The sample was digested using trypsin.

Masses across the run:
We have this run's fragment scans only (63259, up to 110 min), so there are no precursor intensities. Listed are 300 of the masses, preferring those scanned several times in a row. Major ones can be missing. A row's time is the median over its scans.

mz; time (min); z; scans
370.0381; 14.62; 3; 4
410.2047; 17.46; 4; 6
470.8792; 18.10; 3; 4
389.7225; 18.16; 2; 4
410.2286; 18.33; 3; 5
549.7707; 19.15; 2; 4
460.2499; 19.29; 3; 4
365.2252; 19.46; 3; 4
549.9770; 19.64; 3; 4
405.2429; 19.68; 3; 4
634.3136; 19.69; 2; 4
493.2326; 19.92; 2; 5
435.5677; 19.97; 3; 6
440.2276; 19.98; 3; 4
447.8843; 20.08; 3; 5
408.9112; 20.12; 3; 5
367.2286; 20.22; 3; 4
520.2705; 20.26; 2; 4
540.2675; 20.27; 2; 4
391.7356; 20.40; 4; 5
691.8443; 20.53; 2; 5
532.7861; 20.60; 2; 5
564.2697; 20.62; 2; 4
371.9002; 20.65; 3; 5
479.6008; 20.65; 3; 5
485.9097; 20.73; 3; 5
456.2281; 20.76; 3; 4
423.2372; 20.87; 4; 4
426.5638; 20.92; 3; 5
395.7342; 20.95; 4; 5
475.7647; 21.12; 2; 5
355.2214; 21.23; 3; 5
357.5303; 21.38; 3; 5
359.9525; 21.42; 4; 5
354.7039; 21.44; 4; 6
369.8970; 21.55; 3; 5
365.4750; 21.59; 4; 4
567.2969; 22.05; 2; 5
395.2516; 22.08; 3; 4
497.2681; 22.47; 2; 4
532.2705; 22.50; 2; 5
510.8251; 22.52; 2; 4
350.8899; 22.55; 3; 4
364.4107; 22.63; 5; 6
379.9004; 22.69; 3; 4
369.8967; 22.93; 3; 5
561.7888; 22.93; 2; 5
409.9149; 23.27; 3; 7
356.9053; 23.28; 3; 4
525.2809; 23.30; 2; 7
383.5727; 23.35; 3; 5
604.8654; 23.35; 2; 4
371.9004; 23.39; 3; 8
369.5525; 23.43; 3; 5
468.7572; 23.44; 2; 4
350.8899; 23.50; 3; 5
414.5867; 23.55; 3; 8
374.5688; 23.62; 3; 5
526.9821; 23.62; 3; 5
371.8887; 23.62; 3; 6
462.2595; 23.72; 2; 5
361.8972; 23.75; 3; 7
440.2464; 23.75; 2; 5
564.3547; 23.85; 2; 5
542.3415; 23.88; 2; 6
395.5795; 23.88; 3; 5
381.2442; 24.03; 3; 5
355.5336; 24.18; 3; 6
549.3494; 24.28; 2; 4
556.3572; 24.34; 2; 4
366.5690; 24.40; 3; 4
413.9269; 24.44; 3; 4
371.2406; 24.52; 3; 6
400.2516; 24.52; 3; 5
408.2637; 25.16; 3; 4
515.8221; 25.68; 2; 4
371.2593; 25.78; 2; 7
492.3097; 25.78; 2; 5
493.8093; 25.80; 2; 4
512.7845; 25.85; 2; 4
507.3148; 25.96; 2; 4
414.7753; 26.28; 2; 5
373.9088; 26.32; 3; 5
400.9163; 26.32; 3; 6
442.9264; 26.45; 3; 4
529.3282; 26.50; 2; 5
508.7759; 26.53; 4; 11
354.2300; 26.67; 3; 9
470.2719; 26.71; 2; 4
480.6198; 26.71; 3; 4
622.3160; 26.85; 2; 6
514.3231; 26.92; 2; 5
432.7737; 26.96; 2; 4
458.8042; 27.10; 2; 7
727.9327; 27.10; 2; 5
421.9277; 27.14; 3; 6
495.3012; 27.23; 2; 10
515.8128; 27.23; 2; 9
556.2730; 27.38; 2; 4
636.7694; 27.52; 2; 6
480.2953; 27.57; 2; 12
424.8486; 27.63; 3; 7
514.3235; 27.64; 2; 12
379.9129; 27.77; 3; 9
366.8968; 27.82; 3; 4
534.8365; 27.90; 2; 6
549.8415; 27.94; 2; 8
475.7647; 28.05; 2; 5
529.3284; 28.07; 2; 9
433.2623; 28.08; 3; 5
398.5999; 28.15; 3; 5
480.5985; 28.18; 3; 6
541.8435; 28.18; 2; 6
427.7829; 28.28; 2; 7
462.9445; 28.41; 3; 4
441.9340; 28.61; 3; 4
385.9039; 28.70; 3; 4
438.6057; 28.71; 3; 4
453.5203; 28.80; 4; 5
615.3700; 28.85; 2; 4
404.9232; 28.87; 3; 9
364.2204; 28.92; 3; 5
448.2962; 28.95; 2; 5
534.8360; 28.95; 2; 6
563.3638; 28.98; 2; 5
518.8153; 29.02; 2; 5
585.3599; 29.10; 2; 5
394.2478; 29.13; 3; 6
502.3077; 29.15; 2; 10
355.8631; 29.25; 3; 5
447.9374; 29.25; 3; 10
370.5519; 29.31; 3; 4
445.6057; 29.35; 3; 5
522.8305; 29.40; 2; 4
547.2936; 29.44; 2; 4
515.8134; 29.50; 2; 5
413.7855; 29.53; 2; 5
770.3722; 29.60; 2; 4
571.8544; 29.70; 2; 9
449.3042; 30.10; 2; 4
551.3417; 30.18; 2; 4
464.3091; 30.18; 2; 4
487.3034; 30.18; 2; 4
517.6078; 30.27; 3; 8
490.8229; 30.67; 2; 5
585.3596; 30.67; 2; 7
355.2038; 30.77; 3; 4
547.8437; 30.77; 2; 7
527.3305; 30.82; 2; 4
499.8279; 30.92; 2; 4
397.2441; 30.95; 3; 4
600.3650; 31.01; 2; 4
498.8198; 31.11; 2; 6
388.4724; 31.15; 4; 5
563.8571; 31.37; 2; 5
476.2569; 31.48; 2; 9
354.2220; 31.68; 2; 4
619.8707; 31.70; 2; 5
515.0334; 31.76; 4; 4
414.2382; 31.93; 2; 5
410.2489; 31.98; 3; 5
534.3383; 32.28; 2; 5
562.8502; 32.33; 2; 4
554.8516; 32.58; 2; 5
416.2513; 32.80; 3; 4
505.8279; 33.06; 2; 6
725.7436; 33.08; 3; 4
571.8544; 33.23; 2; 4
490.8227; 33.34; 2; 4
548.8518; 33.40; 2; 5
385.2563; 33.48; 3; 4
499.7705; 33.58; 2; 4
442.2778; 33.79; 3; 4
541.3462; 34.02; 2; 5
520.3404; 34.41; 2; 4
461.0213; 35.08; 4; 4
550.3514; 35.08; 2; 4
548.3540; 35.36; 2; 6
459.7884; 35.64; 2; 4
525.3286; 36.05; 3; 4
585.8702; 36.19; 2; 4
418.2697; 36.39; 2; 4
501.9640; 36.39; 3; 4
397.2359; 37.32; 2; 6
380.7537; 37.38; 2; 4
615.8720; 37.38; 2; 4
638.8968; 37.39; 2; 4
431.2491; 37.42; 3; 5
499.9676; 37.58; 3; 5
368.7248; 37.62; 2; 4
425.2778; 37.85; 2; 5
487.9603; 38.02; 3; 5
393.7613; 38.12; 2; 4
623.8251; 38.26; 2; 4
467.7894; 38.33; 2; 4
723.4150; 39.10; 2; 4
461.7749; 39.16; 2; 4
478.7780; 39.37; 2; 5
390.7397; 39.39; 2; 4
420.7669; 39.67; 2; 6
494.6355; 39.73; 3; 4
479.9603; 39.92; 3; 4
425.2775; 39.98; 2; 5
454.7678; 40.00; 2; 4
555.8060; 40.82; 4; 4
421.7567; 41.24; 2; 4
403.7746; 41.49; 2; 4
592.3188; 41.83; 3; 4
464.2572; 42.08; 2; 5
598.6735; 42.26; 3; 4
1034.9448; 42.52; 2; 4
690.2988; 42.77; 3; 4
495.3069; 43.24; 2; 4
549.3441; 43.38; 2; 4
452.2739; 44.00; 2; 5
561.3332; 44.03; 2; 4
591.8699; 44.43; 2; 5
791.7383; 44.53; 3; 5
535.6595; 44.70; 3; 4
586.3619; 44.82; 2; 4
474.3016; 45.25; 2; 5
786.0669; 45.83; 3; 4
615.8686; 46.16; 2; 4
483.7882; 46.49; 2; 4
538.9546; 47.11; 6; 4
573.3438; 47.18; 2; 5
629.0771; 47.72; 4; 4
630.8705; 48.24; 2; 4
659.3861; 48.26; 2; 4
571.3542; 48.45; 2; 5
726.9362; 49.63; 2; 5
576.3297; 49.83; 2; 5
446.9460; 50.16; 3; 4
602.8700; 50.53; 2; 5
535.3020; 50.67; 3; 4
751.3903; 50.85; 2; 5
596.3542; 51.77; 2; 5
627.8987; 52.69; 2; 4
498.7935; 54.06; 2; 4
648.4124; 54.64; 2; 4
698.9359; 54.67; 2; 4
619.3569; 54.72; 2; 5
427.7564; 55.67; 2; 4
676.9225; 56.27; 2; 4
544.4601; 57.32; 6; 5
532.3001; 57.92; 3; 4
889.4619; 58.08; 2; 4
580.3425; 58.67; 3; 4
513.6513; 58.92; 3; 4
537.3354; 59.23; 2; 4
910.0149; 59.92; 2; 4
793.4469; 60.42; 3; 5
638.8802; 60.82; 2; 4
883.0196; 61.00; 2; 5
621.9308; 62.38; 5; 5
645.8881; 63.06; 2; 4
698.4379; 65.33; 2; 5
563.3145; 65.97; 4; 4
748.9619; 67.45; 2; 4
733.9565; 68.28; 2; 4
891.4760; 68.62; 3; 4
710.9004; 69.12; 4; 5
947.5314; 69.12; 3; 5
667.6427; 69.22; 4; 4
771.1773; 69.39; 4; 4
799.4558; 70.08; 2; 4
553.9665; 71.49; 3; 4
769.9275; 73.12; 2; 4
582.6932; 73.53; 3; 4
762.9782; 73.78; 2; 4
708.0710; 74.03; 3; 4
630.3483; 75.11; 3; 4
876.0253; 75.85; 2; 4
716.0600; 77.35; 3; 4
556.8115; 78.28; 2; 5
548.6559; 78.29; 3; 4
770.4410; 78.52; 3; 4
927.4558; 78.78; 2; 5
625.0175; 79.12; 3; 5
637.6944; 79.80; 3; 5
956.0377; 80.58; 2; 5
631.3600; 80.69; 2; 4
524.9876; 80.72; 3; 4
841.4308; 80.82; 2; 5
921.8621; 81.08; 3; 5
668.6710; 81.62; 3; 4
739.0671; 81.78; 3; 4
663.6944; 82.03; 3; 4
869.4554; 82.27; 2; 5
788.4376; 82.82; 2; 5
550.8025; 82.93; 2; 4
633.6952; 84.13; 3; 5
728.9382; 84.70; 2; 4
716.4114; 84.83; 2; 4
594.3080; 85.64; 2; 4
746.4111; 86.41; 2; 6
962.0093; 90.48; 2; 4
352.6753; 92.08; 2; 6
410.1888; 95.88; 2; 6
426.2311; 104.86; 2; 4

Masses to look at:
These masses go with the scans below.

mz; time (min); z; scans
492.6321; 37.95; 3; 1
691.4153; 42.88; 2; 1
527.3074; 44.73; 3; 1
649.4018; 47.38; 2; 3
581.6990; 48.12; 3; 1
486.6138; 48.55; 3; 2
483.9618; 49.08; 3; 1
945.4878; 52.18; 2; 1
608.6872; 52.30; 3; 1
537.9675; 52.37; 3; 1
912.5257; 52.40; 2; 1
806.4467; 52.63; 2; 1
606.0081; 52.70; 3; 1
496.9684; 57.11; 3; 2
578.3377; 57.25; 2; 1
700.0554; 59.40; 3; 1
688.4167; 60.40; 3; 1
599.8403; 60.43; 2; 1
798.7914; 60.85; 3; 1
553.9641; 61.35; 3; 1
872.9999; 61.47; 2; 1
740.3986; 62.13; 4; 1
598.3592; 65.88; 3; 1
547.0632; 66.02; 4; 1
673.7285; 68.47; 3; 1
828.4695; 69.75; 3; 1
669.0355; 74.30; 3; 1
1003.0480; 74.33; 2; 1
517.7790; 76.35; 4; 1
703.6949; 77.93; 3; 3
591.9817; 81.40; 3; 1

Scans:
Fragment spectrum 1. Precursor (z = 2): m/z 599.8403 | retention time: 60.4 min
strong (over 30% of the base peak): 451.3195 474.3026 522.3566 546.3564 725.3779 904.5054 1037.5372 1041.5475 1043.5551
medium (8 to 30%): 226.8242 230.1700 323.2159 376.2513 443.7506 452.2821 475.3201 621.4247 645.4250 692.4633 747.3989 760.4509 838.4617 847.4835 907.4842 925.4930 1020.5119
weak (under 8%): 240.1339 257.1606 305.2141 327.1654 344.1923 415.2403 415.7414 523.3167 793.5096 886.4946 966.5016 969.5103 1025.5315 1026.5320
Top candidate: [TMTpro]-FASDLSVR (near certain)
Assigned peaks:
y4: 474.3026
b4: 725.3779
b6: 925.4930
b6-H2O: 907.4842
b1: 452.2821
b5: 838.4617
y7: 747.3989
cleaved tag: 305.2141
y2-NH3: 257.1606
y3-NH3: 344.1923
b2: 523.3167
Probably co-isolated: [TMTpro]-AVAVDSGVTAVAK[TMTpro], charge 3, m/z 599.36; its peaks: y1 451.3195, b2 475.3201, y2 522.3566, b3 546.3564, y3 621.4247, b4 645.4250, y4 692.4633, b5 760.4509, y5 793.5096, b6 847.4835, b7 904.5054

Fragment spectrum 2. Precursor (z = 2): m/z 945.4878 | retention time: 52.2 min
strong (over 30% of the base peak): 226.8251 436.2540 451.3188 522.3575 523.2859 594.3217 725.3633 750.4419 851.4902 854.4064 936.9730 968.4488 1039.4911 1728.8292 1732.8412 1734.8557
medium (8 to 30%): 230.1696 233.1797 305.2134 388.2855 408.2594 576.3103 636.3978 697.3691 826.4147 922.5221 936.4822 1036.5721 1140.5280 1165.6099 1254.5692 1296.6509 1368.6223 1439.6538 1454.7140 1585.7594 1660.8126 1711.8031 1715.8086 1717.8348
Top candidate: [TMTpro]-MSAMENATNNAK[TMTpro] (near certain)
Assigned peaks:
precursor-NH3(2+): 936.9730
y1: 451.3188
b1: 436.2540
b5: 854.4064
b3: 594.3217
b4: 725.3633
b6: 968.4488
b2: 523.2859
y5: 851.4902
y2: 522.3575
b7: 1039.4911
y4: 750.4419
cleaved tag: 305.2134
y3: 636.3978
b9: 1254.5692
b8: 1140.5280
a1: 408.2594
y7: 1036.5721
b11: 1439.6538
y6: 922.5221
precursor-H2O(2+): 936.4822
y8: 1165.6099
b10: 1368.6223
y11: 1454.7140
y9: 1296.6509
b3-H2O: 576.3103
a4: 697.3691
a5: 826.4147

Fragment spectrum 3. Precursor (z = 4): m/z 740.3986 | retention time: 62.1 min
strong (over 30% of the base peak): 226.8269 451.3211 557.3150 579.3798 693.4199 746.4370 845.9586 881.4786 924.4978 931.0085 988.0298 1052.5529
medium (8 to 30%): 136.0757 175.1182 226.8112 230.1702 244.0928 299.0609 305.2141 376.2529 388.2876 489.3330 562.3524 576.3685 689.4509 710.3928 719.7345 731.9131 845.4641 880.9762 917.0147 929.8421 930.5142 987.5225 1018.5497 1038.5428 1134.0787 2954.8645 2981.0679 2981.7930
Top candidate: [TMTpro]-AISLSGEAQSGRIDAVNEYNQK[TMTpro] (near certain)
Assigned peaks:
y1: 451.3211
b14(2+) 13C: 845.9586
y3: 693.4199
b16(2+) 13C: 931.0085
y2: 579.3798
immonium Y: 136.0757
b14(2+): 845.4641
b3: 576.3685
b16(2+): 930.5142
b15(2+): 880.9762
b4: 689.4509
y2-NH3: 562.3524
b17(2+): 987.5225
cleaved tag: 305.2141
b2: 489.3330
b1: 376.2529

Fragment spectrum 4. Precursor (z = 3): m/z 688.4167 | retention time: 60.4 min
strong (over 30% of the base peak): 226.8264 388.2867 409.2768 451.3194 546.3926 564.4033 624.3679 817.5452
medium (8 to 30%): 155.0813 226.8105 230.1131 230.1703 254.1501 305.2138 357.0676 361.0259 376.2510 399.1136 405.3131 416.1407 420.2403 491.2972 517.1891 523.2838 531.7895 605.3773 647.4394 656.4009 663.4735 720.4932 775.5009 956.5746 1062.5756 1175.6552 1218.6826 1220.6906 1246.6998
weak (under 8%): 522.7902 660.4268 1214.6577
Top candidate: K[TMTpro]ITQGDDLAPGVLK[TMTpro] (near certain)
Assigned peaks:
y5: 817.5452
y1: 451.3194
y2: 564.4033
y5(2+): 409.2768
b2: 546.3926
cleaved tag: 305.2138
internal PG: 155.0813
b7(2+): 531.7895
y4: 720.4932
b3: 647.4394
internal PGV: 254.1501
b9: 1246.6998
y3: 663.4735
internal TQ: 230.1131
b7: 1062.5756
b4: 775.5009
a1: 405.3131
b8: 1175.6552
internal QGDD: 416.1407
b7-H2O(2+): 522.7902

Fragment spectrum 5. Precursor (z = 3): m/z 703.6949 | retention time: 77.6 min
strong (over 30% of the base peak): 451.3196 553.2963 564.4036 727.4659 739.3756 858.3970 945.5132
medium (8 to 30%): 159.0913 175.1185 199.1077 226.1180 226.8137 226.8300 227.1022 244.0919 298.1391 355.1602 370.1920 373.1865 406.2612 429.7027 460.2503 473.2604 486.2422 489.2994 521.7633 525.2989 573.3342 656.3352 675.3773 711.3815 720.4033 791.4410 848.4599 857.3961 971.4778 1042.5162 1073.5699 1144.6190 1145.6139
Top candidate: [TMTpro]-TM[Oxidation]WPEAGAPGAFIAVDR (near certain)
Assigned peaks:
y9: 945.5132
b3: 739.3756
b2: 553.2963
internal PE: 227.1022
a3: 711.3815
y11: 1073.5699
y8: 848.4599
immonium W: 159.0913
y9(2+): 473.2604
y4: 460.2503
internal PEA: 298.1391
y5: 573.3342
b1: 406.2612
b3-CH4SO: 675.3773
y1: 175.1185
internal GAP: 226.1180
y12 13C: 1145.6139
y6: 720.4033
internal PEAG: 355.1602
b2-CH4SO: 489.2994
y12: 1144.6190
y7: 791.4410
internal PGAF: 373.1865
internal PE-CO: 199.1077
a2: 525.2989

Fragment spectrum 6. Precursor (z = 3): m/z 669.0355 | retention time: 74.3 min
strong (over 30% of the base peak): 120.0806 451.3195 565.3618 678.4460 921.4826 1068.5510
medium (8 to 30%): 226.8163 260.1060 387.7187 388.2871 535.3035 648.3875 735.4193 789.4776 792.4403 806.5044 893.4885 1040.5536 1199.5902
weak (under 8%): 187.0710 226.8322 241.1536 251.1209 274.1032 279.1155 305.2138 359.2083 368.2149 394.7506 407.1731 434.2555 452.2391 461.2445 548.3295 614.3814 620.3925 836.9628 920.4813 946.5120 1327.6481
Top candidate: [TMTpro]-ETLSGEFMQINK[TMTpro] (near certain)
Assigned peaks:
b6: 921.4826
y2: 565.3618
b7: 1068.5510
y3: 678.4460
immonium F: 120.0806
y1: 451.3195
b3: 648.3875
b5: 792.4403
b4: 735.4193
y4-NH3: 789.4776
a6: 893.4885
y4: 806.5044
b2: 535.3035
b8: 1199.5902
internal MQ: 260.1060
a7: 1040.5536
b1: 434.2555
y2-NH3: 548.3295
cleaved tag: 305.2138
internal SGE: 274.1032
internal FM-CO: 251.1209
a3: 620.3925
internal GE: 187.0710
b9: 1327.6481
internal FMQ: 407.1731
internal FM: 279.1155

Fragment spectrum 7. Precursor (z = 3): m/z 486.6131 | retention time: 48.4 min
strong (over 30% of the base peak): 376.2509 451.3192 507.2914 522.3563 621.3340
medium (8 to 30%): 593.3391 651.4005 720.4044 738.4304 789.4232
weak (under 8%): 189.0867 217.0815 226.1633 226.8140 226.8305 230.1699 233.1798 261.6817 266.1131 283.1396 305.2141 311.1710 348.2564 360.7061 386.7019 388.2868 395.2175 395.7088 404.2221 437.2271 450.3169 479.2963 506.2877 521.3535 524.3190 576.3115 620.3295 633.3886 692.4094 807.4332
Top candidate: [TMTpro]-AMNVSEAK[TMTpro] (near certain)
Assigned peaks:
b3: 621.3340
y2: 522.3563
b1: 376.2509
y1: 451.3192
b2: 507.2914
y4: 738.4304
y3: 651.4005
b4: 720.4044
a3: 593.3391
b5-H2O: 789.4232
cleaved tag: 305.2141
internal SE: 217.0815
y3-H2O: 633.3886
internal SE-CO: 189.0867
a4: 692.4094
b5: 807.4332
y1(2+): 226.1633
a1: 348.2564
y2(2+): 261.6817
a2: 479.2963

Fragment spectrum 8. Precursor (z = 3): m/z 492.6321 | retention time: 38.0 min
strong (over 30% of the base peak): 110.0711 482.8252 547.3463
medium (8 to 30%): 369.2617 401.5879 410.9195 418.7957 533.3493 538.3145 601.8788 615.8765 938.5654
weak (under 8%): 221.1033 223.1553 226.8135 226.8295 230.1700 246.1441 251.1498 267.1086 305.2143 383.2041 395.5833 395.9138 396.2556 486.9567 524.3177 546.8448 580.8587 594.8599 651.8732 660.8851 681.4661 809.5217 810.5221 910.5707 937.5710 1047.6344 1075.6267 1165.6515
Top candidate: [TMTpro]-K[TMTpro]VQEHLN (very likely)
Assigned peaks:
b4(2+): 547.3463
immonium H: 110.0711
b3(2+): 482.8252
b2(2+): 418.7957
b5(2+): 615.8765
b1(2+): 369.2617
precursor-NH3(3+): 486.9567
y2: 246.1441
internal HL: 251.1498
y3: 383.2041
internal EH: 267.1086
internal HL-CO: 223.1553
cleaved tag: 305.2143

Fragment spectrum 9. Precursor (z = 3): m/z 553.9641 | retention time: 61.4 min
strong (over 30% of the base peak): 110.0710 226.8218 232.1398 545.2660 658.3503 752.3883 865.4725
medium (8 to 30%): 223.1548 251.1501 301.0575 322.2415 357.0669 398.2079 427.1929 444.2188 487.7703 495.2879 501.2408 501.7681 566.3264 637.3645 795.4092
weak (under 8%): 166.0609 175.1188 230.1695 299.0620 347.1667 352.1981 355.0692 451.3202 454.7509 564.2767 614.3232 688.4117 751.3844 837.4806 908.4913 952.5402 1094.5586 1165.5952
Top candidate: [TMTpro]-W[Trp->Kynurenin]AADIHITPDGR (very likely)
Assigned peaks:
b4: 752.3883
y2: 232.1398
y6: 658.3503
y5: 545.2660
immonium H: 110.0710
b5: 865.4725
internal IH: 251.1501
y4: 444.2188
y7(2+): 398.2079
b6(2+): 501.7681
y7: 795.4092
b2: 566.3264
internal IH-CO: 223.1548
b1: 495.2879
y4-NH3: 427.1929
b3: 637.3645
a5: 837.4806
y1: 175.1188
y3: 347.1667
y11: 1165.5952
y8: 908.4913
y8(2+): 454.7509
y10: 1094.5586
internal HIT: 352.1981

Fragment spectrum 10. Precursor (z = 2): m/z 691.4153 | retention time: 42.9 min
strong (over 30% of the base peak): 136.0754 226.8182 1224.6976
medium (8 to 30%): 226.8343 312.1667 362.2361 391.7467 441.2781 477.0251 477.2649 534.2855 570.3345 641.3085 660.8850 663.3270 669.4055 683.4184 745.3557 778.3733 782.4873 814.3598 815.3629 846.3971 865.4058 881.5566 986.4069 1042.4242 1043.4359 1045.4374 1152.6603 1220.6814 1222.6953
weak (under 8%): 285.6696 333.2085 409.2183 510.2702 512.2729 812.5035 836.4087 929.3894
Top candidate: [TMTpro]-GAHIVVATPGR (near certain)
Assigned peaks:
b3: 570.3345
b1: 362.2361
b4: 683.4184
y3-NH3: 312.1667
b5(2+): 391.7467
b6: 881.5566
b5: 782.4873
b6(2+): 441.2781
y8: 812.5035

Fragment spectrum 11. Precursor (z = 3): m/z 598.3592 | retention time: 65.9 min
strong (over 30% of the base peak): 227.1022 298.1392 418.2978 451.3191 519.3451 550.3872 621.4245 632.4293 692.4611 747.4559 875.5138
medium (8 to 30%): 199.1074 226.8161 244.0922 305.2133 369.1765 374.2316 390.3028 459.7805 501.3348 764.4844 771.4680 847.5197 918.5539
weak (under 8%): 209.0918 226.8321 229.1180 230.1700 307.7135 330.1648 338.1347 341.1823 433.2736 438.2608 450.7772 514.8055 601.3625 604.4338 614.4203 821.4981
Top candidate: [TMTpro]-ITLDQPEAAVK[TMTpro] (near certain)
Assigned peaks:
y1: 451.3191
b5: 875.5138
b4: 747.4559
y2: 550.3872
internal PE: 227.1022
b1: 418.2978
b2: 519.3451
y3: 621.4245
internal PEA: 298.1392
y4: 692.4611
b3: 632.4293
internal PE-CO: 199.1074
a5: 847.5197
internal PEAA: 369.1765
b2-H2O: 501.3348
y6: 918.5539
cleaved tag: 305.2133
internal DQ: 244.0922
a1: 390.3028
y6(2+): 459.7805
b3-H2O: 614.4203
internal TLD: 330.1648
y5: 821.4981
internal LD: 229.1180
a3: 604.4338
y7-H2O(2+): 514.8055
y6-H2O(2+): 450.7772
internal PE-H2O: 209.0918

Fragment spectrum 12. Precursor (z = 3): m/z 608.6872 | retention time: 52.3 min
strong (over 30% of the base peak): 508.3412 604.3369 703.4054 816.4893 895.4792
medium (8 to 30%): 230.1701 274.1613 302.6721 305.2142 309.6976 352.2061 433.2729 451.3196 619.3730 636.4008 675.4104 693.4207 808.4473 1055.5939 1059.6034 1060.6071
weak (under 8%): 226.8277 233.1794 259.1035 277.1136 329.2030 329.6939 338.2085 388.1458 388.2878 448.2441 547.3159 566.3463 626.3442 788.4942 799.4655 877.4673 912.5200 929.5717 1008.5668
Top candidate: [TMTpro]-QNGVLISN[Deamidated]GQGK[TMTpro] (near certain)
Assigned peaks:
b4: 703.4054
y2: 508.3412
b5: 816.4893
b3: 604.3369
y6: 895.4792
y1: 451.3196
y4-H2O: 675.4104
y4: 693.4207
y5: 808.4473
b1: 433.2729
y3: 636.4008
cleaved tag: 305.2142
y3-NH3: 619.3730
b6: 929.5717
y6(2+): 448.2441
y6-H2O: 877.4673
a5: 788.4942
b2: 547.3159
internal SN[Deamidated]GQ: 388.1458
y7: 1008.5668
b5-NH3: 799.4655

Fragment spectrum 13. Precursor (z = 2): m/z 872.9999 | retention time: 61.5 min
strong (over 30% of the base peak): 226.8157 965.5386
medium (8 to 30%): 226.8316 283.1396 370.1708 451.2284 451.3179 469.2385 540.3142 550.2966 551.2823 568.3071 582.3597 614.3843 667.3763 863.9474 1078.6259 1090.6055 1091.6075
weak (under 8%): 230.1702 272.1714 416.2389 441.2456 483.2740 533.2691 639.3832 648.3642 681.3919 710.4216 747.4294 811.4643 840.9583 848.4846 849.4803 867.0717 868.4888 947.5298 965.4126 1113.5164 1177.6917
Top candidate: VPANSVVIPGTQMK[TMTpro] (near certain)
Assigned peaks:
y6: 965.5386
b6: 568.3071
b5: 469.2385
y1: 451.3179
y7: 1078.6259
b5-H2O: 451.2284
internal PAN: 283.1396
b6-H2O: 550.2966
b7: 667.3763
a6: 540.3142
internal PANS: 370.1708
b6-NH3: 551.2823
y2: 582.3597
a5: 441.2456
y8: 1177.6917
y5: 868.4888
y4: 811.4643
y3: 710.4216
y6-H2O: 947.5298
a7: 639.3832

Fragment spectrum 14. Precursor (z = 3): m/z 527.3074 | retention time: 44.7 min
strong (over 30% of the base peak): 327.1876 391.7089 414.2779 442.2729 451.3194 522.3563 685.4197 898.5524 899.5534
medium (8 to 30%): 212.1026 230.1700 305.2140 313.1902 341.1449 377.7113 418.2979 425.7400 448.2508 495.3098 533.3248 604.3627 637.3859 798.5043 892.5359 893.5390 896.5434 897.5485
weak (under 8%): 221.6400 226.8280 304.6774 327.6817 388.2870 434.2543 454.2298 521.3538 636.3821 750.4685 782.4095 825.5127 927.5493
Top candidate: [TMTpro]-HPNELYAK[TMTpro] (near certain)
Assigned peaks:
b1: 442.2729
b4(2+): 391.7089
y2: 522.3563
b3(2+): 327.1876
y3: 685.4197
y1: 451.3194
a1: 414.2779
internal PNE: 341.1449
cleaved tag: 305.2140
internal PN: 212.1026
b5(2+): 448.2508
y4: 798.5043
internal PNEL: 454.2298
b4: 782.4095
y5: 927.5493
b1(2+): 221.6400

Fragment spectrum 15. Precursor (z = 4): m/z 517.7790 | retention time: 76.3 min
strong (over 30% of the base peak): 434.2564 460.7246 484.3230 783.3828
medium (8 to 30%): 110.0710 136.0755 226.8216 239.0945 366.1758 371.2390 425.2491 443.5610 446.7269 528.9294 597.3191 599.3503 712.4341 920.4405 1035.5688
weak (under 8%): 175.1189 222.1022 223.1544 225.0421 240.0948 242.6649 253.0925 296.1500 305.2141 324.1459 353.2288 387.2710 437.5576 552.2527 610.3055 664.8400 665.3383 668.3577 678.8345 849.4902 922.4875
Top candidate: [TMTpro]-EYADHIWHIDPVRL (near certain)
Assigned peaks:
y4: 484.3230
b5(2+): 460.7246
b4: 783.3828
b1: 434.2564
immonium H: 110.0710
b2: 597.3191
y5: 599.3503
immonium Y: 136.0755
y6: 712.4341
b10(3+): 528.9294
y8: 1035.5688
y7(2+): 425.2491
internal DHI: 366.1758
b5: 920.4405
internal DH: 253.0925
internal WH-CO: 296.1500
b3: 668.3577
y4(2+): 242.6649
b8(2+): 678.8345
internal DHIW: 552.2527
y7: 849.4902
cleaved tag: 305.2141
b7(2+): 610.3055
y3: 387.2710
internal WH: 324.1459
internal PVR: 353.2288

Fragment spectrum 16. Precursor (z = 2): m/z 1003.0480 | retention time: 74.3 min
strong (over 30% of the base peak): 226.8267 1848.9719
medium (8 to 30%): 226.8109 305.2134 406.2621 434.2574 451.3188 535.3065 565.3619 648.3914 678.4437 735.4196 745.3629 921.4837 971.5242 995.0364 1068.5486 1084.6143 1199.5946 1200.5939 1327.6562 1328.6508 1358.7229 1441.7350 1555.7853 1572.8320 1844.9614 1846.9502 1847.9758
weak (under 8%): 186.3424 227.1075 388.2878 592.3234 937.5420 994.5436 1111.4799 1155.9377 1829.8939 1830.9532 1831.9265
Same neutral mass as scan 6, at another charge and at about the same time. Shared peaks include scan 6's b4, b6, b7, b8, b9, y1, y2 and y3.
Top candidate: [TMTpro]-ETLSGEFMQINK[TMTpro] (near certain)
Assigned peaks:
y2: 565.3619
y1: 451.3188
y3: 678.4437
b9 13C: 1328.6508
b6: 921.4837
b4: 735.4196
b1: 434.2574
b9: 1327.6562
b7: 1068.5486
b3: 648.3914
precursor-NH3(2+) 13C: 995.0364
cleaved tag: 305.2134
b8: 1199.5946
a1: 406.2621
b2: 535.3065
y6: 1084.6143
precursor-NH3(2+): 994.5436
y5: 937.5420

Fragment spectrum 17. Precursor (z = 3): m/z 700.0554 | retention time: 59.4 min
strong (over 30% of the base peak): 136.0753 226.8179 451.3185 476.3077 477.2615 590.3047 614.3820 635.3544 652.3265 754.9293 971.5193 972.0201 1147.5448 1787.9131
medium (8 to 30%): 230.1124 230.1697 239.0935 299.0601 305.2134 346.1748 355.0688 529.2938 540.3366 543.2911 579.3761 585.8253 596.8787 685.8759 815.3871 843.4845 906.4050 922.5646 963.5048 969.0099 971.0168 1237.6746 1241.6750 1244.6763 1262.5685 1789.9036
Top candidate: [TMTpro]-K[TMTpro]VDQLSNDVNAMR (likely)
Assigned peaks:
y5: 590.3047
b3(2+): 476.3077
b8(2+): 754.9293
y10: 1147.5448
cleaved tag: 305.2134
b4(2+): 540.3366
y8: 906.4050
b5(2+): 596.8787
y11: 1262.5685

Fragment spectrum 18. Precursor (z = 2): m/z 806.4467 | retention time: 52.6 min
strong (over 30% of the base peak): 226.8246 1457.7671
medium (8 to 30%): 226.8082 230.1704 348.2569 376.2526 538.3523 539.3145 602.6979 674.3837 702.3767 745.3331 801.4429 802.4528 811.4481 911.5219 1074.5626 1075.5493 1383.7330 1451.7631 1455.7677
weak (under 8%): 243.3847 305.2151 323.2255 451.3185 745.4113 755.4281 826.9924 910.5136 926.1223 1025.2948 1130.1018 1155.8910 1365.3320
Top candidate: [TMTpro]-AYYVGTDSK[TMTpro] (near certain)
Assigned peaks:
y2: 538.3523
b1: 376.2526
b3: 702.3767
b2: 539.3145
y5: 811.4481
a3: 674.3837
a1: 348.2569
b4: 801.4429
y6: 910.5136
cleaved tag: 305.2151
y1: 451.3185

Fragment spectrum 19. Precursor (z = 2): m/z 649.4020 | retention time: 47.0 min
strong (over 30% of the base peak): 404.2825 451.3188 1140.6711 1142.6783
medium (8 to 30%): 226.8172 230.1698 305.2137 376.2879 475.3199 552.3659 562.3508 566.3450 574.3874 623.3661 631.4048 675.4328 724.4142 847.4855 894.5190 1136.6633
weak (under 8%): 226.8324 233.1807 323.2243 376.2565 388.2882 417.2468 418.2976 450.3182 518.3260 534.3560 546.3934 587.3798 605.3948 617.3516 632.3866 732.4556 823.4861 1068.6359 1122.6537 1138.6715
Top candidate: [TMTpro]-VAVTGN[Deamidated]K[TMTpro] (near certain)
Assigned peaks:
y1: 451.3188
b1: 404.2825
b2: 475.3199
b3: 574.3874
y4: 724.4142
cleaved tag: 305.2137
y6: 894.5190
b6: 847.4855
y3: 623.3661
y2: 566.3450
a1: 376.2879
b4: 675.4328
y5: 823.4861
b5: 732.4556
a3: 546.3934

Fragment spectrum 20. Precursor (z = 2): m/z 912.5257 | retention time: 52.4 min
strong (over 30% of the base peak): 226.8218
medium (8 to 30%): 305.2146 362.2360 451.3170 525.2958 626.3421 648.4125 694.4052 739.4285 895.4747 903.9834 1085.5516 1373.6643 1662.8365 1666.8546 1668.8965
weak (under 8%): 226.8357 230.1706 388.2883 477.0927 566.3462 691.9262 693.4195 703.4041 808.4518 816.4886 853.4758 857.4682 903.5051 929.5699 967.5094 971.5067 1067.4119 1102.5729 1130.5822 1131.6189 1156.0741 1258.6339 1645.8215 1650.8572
The same neutral mass as scan 12, in a different charge state and at about the same time. Shared peaks include scan 12's b4, b5, b6, y1, y4, y5 and y6.
Top candidate: [TMTpro]-QNGVLISN[Deamidated]GQGK[TMTpro] (very likely)
Assigned peaks:
y1: 451.3170
cleaved tag: 305.2146
y6: 895.4747
y4: 693.4195
b8: 1131.6189
b6: 929.5699
b4: 703.4041
b5: 816.4886
precursor-H2O(2+): 903.5051
y5: 808.4518

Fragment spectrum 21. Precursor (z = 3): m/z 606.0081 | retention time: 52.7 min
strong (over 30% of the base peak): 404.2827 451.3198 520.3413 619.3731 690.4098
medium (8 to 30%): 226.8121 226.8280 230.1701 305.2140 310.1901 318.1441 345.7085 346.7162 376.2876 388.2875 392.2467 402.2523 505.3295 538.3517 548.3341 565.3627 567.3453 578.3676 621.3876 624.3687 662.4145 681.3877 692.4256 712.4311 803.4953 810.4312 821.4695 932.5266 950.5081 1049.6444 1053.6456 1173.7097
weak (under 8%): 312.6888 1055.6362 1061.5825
Top candidate: [TMTpro]-SARAMRGQSDK[TMTpro] selected as M+1 (very likely)
Assigned peaks:
b4: 690.4098
b3: 619.3731
b4(2+): 345.7085
a4: 662.4145
b3(2+): 310.1901

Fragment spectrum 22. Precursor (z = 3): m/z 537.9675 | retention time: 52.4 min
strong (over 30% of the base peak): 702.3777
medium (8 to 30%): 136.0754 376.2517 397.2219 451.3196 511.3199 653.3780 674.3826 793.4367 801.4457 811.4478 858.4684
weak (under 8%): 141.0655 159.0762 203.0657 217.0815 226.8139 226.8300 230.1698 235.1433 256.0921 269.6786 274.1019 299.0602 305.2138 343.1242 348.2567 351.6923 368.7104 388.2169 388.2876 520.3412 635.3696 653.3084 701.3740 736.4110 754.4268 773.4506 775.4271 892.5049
The same neutral mass as scan 18, in a different charge state and at about the same time. The peaks in common include scan 18's b1, b3, b4, y1 and y5.
Top candidate: [TMTpro]-AYYVGTDSK[TMTpro] (near certain)
Assigned peaks:
b3: 702.3777
y1: 451.3196
immonium Y: 136.0754
b1: 376.2517
y3: 653.3780
a3: 674.3826
y5-H2O: 793.4367
y5: 811.4478
b4: 801.4457
b5: 858.4684
y5-H2O(2+): 397.2219
a2: 511.3199
cleaved tag: 305.2138
internal GTD-H2O: 256.0921
y3-H2O: 635.3696
y4: 754.4268
a1: 348.2567
internal GT-H2O: 141.0655
a4: 773.4506
internal TD: 217.0815
internal GT: 159.0762
y4-H2O(2+): 368.7104
y2(2+): 269.6786
y2-H2O: 520.3412
y6-H2O: 892.5049
internal GTD: 274.1019
internal DS: 203.0657
y4-H2O: 736.4110

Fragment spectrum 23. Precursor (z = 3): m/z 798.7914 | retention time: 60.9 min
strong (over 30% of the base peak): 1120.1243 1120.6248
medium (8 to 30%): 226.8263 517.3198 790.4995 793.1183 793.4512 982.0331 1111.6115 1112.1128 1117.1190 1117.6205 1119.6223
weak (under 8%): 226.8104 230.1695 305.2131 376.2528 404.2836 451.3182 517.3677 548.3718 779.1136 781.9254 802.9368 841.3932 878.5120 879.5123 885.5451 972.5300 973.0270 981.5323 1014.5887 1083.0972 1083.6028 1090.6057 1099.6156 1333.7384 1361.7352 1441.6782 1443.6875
Top candidate: [TMTpro]-VLPRDEFAESRPLEK[TMTpro] (near certain)
Assigned peaks:
precursor-NH3(3+) 13C: 793.4512
precursor-NH3(3+): 793.1183
y6(2+): 517.3198
y4: 790.4995
b11(2+): 802.9368
b9: 1361.7352
b14(2+) 13C: 973.0270
b1: 404.2836
b5: 885.5451
b2: 517.3677
b14(2+): 972.5300
y1: 451.3182
cleaved tag: 305.2131
b6: 1014.5887
a9: 1333.7384

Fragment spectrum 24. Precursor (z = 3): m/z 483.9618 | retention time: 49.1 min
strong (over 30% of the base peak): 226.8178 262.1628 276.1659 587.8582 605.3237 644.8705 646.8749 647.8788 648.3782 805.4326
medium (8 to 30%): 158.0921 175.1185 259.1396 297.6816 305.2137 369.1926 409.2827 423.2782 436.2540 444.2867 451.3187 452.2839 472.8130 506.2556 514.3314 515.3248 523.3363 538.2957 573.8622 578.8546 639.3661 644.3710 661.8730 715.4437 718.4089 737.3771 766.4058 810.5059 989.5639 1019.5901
Top candidate: [TMTpro]-RAISIVTETR (near certain)
Assigned peaks:
y2: 276.1659
b8(2+): 587.8582
y7: 805.4326
y5: 605.3237
y1: 175.1185
y9: 989.5639
y4: 506.2556
b6(2+): 472.8130
b2-NH3: 515.3248
b7(2+): 523.3363
b7-H2O(2+): 514.3314
b4-NH3: 715.4437
b5(2+): 423.2782
y6: 718.4089
y1-NH3: 158.0921
y2-NH3: 259.1396
b8-H2O(2+): 578.8546
cleaved tag: 305.2137

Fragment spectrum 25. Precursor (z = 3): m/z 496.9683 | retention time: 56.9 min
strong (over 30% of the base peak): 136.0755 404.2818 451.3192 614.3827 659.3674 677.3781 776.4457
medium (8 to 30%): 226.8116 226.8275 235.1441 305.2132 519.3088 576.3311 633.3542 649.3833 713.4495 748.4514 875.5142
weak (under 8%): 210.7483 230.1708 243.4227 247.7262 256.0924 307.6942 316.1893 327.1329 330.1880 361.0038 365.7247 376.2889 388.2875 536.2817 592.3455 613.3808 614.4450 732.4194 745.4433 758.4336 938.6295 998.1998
Top candidate: [TMTpro]-VN[Deamidated]GTVVYK[TMTpro] (near certain)
Assigned peaks:
y2: 614.3827
y1: 451.3192
b4: 677.3781
b5: 776.4457
b4-H2O: 659.3674
immonium Y: 136.0755
b1: 404.2818
b2: 519.3088
b3: 576.3311
y3: 713.4495
a5: 748.4514
cleaved tag: 305.2132
a4: 649.3833
b6: 875.5142
y2(2+): 307.6942
a1: 376.2889
b5-H2O: 758.4336

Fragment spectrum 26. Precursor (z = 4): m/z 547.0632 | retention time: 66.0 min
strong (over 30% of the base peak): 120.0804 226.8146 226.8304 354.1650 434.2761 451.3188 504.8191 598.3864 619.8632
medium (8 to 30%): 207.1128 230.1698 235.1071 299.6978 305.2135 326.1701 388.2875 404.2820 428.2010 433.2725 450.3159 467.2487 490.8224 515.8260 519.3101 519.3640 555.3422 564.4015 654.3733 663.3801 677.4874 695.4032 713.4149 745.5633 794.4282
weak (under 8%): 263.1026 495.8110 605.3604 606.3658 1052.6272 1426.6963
Top candidate: [TMTpro]-VN[Deamidated]GK[TMTpro]TESFDFK[TMTpro] (near certain)
Assigned peaks:
y1: 451.3188
b4(2+): 504.8191
immonium F: 120.0804
y2: 598.3864
b6(2+): 619.8632
y3: 713.4149
b5(2+): 555.3422
b7-H2O(2+): 654.3733
b7(2+): 663.3801
cleaved tag: 305.2135
b1: 404.2820
b2: 519.3101
b9(2+): 794.4282
internal SF: 235.1071
y3-H2O: 695.4032
internal SF-CO: 207.1128
y2(2+): 299.6978
internal FD: 263.1026
internal N[Deamidated]GK[TMTpro]: 605.3604
b4-H2O(2+): 495.8110

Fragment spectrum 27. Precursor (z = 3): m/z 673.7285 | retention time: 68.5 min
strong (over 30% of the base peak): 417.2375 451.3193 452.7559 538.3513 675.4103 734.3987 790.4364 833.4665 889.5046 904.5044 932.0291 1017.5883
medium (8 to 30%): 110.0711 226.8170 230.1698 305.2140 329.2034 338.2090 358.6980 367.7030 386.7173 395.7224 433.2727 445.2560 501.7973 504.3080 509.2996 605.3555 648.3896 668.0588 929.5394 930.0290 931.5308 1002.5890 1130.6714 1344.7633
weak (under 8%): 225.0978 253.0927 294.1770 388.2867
Top candidate: [TMTpro]-QATEVALLVDHSK[TMTpro] (near certain)
Assigned peaks:
y2: 538.3513
b6: 904.5044
b4: 734.3987
y4: 790.4364
y3: 675.4103
y1: 451.3193
b7: 1017.5883
b5: 833.4665
y5: 889.5046
y3(2+): 338.2090
immonium H: 110.0711
b1: 433.2727
y6: 1002.5890
b2: 504.3080
b8: 1130.6714
y5(2+): 445.2560
b3: 605.3555
y4(2+): 395.7224
cleaved tag: 305.2140
b10: 1344.7633
y4-H2O(2+): 386.7173
precursor-NH3(3+): 668.0588
y3-H2O(2+): 329.2034
y6(2+): 501.7973
internal DH: 253.0927
internal HS: 225.0978

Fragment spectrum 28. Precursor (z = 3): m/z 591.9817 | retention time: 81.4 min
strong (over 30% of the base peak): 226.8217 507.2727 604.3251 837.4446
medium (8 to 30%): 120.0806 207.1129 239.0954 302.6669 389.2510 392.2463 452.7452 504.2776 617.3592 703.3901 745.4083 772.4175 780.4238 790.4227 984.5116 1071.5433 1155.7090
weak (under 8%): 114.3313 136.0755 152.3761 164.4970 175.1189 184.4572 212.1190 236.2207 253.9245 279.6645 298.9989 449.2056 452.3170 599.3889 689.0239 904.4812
Top candidate: [TMTpro]-SDPVSFGYLDLTR (near certain)
Assigned peaks:
b2: 507.2727
y7: 837.4446
b3: 604.3251
immonium F: 120.0806
y9: 1071.5433
y5: 617.3592
b5-H2O: 772.4175
y3: 389.2510
b5: 790.4227
b4: 703.3901
y6: 780.4238
y4: 504.2776
b1: 392.2463
y8: 984.5116
immonium Y: 136.0755
y1: 175.1189
internal GYLD: 449.2056

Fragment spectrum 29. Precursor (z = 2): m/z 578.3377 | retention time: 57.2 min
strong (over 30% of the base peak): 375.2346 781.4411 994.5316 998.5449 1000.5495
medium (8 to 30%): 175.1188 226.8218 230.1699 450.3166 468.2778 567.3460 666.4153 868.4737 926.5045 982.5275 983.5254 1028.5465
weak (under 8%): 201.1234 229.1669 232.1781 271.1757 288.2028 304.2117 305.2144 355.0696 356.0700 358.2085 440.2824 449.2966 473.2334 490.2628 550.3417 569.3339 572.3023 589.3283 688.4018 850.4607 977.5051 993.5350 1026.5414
Top candidate: [TMTpro]-YVVDSLR (near certain)
Assigned peaks:
y3: 375.2346
b4: 781.4411
y1: 175.1188
b1: 468.2778
b2: 567.3460
b5: 868.4737
b3: 666.4153
cleaved tag: 305.2144
y6: 688.4018
b5-H2O: 850.4607
precursor-H2O(2+): 569.3339
y4-NH3: 473.2334
a1: 440.2824
y2: 288.2028
y2-NH3: 271.1757
y3-NH3: 358.2085
y5: 589.3283
y4: 490.2628
internal SL: 201.1234
y5-NH3: 572.3023

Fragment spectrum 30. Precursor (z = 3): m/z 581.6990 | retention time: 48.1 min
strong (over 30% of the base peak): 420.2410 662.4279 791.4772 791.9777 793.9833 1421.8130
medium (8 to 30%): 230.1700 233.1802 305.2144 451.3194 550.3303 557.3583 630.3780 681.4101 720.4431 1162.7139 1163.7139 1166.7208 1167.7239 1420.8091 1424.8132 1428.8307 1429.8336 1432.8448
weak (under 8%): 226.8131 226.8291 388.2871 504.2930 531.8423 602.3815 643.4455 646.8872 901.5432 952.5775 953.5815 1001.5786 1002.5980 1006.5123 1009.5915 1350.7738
Top candidate: [TMTpro]-DPIK[TMTpro]TEK[TMTpro] (near certain)
Assigned peaks:
b1: 420.2410
y6(2+): 662.4279
y3: 681.4101
y1: 451.3194
cleaved tag: 305.2144
b3: 630.3780
y4(2+): 557.3583
a3: 602.3815
b4(2+): 531.8423
b6(2+): 646.8872
internal PIK[TMTpro]: 643.4455

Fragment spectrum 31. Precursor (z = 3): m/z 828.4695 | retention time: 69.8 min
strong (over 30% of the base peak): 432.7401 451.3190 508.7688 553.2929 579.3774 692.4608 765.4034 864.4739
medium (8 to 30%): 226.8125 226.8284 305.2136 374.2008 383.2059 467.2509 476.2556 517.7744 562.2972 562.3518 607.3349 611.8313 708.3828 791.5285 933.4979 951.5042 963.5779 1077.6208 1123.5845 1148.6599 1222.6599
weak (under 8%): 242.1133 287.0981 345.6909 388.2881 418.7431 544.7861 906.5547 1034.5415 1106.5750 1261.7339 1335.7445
Top candidate: [TMTpro]-STNTGVSTAVLANGDVLQK[TMTpro] (near certain)
Assigned peaks:
b5: 765.4034
y1: 451.3190
y2: 579.3774
y3: 692.4608
b6: 864.4739
b9: 1123.5845
y6: 963.5779
b10: 1222.6599
y2-NH3: 562.3518
y7: 1077.6208
y4: 791.5285
b4: 708.3828
y8: 1148.6599
b3: 607.3349
b7: 951.5042
cleaved tag: 305.2136
b7-H2O: 933.4979
internal NGD: 287.0981
b8-H2O: 1034.5415
y9: 1261.7339
b11: 1335.7445
y5: 906.5547

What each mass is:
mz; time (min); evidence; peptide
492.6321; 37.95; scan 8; [TMTpro]-K[TMTpro]VQEHLN
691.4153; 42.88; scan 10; [TMTpro]-GAHIVVATPGR
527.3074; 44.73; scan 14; [TMTpro]-HPNELYAK[TMTpro]
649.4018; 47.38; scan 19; [TMTpro]-VAVTGN[Deamidated]K[TMTpro]
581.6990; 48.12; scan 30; [TMTpro]-DPIK[TMTpro]TEK[TMTpro]
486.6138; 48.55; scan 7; [TMTpro]-AMNVSEAK[TMTpro]
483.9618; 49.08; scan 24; [TMTpro]-RAISIVTETR
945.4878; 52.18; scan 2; [TMTpro]-MSAMENATNNAK[TMTpro]
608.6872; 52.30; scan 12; [TMTpro]-QNGVLISN[Deamidated]GQGK[TMTpro]
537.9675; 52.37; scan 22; [TMTpro]-AYYVGTDSK[TMTpro]
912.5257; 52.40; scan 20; [TMTpro]-QNGVLISN[Deamidated]GQGK[TMTpro]
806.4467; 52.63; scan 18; [TMTpro]-AYYVGTDSK[TMTpro]
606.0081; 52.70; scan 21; [TMTpro]-SARAMRGQSDK[TMTpro] selected as M+1
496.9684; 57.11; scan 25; [TMTpro]-VN[Deamidated]GTVVYK[TMTpro]
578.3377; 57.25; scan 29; [TMTpro]-YVVDSLR
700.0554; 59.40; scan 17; [TMTpro]-K[TMTpro]VDQLSNDVNAMR (uncertain)
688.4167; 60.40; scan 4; K[TMTpro]ITQGDDLAPGVLK[TMTpro]
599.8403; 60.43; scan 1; [TMTpro]-FASDLSVR
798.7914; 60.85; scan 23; [TMTpro]-VLPRDEFAESRPLEK[TMTpro]
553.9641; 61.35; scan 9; [TMTpro]-W[Trp->Kynurenin]AADIHITPDGR
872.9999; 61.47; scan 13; VPANSVVIPGTQMK[TMTpro]
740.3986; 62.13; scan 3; [TMTpro]-AISLSGEAQSGRIDAVNEYNQK[TMTpro]
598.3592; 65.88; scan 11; [TMTpro]-ITLDQPEAAVK[TMTpro]
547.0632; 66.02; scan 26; [TMTpro]-VN[Deamidated]GK[TMTpro]TESFDFK[TMTpro]
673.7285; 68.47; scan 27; [TMTpro]-QATEVALLVDHSK[TMTpro]
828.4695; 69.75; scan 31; [TMTpro]-STNTGVSTAVLANGDVLQK[TMTpro]
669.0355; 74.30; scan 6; [TMTpro]-ETLSGEFMQINK[TMTpro]
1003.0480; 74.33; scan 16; [TMTpro]-ETLSGEFMQINK[TMTpro]
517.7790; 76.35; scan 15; [TMTpro]-EYADHIWHIDPVRL
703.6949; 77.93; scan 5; [TMTpro]-TM[Oxidation]WPEAGAPGAFIAVDR
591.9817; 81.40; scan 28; [TMTpro]-SDPVSFGYLDLTR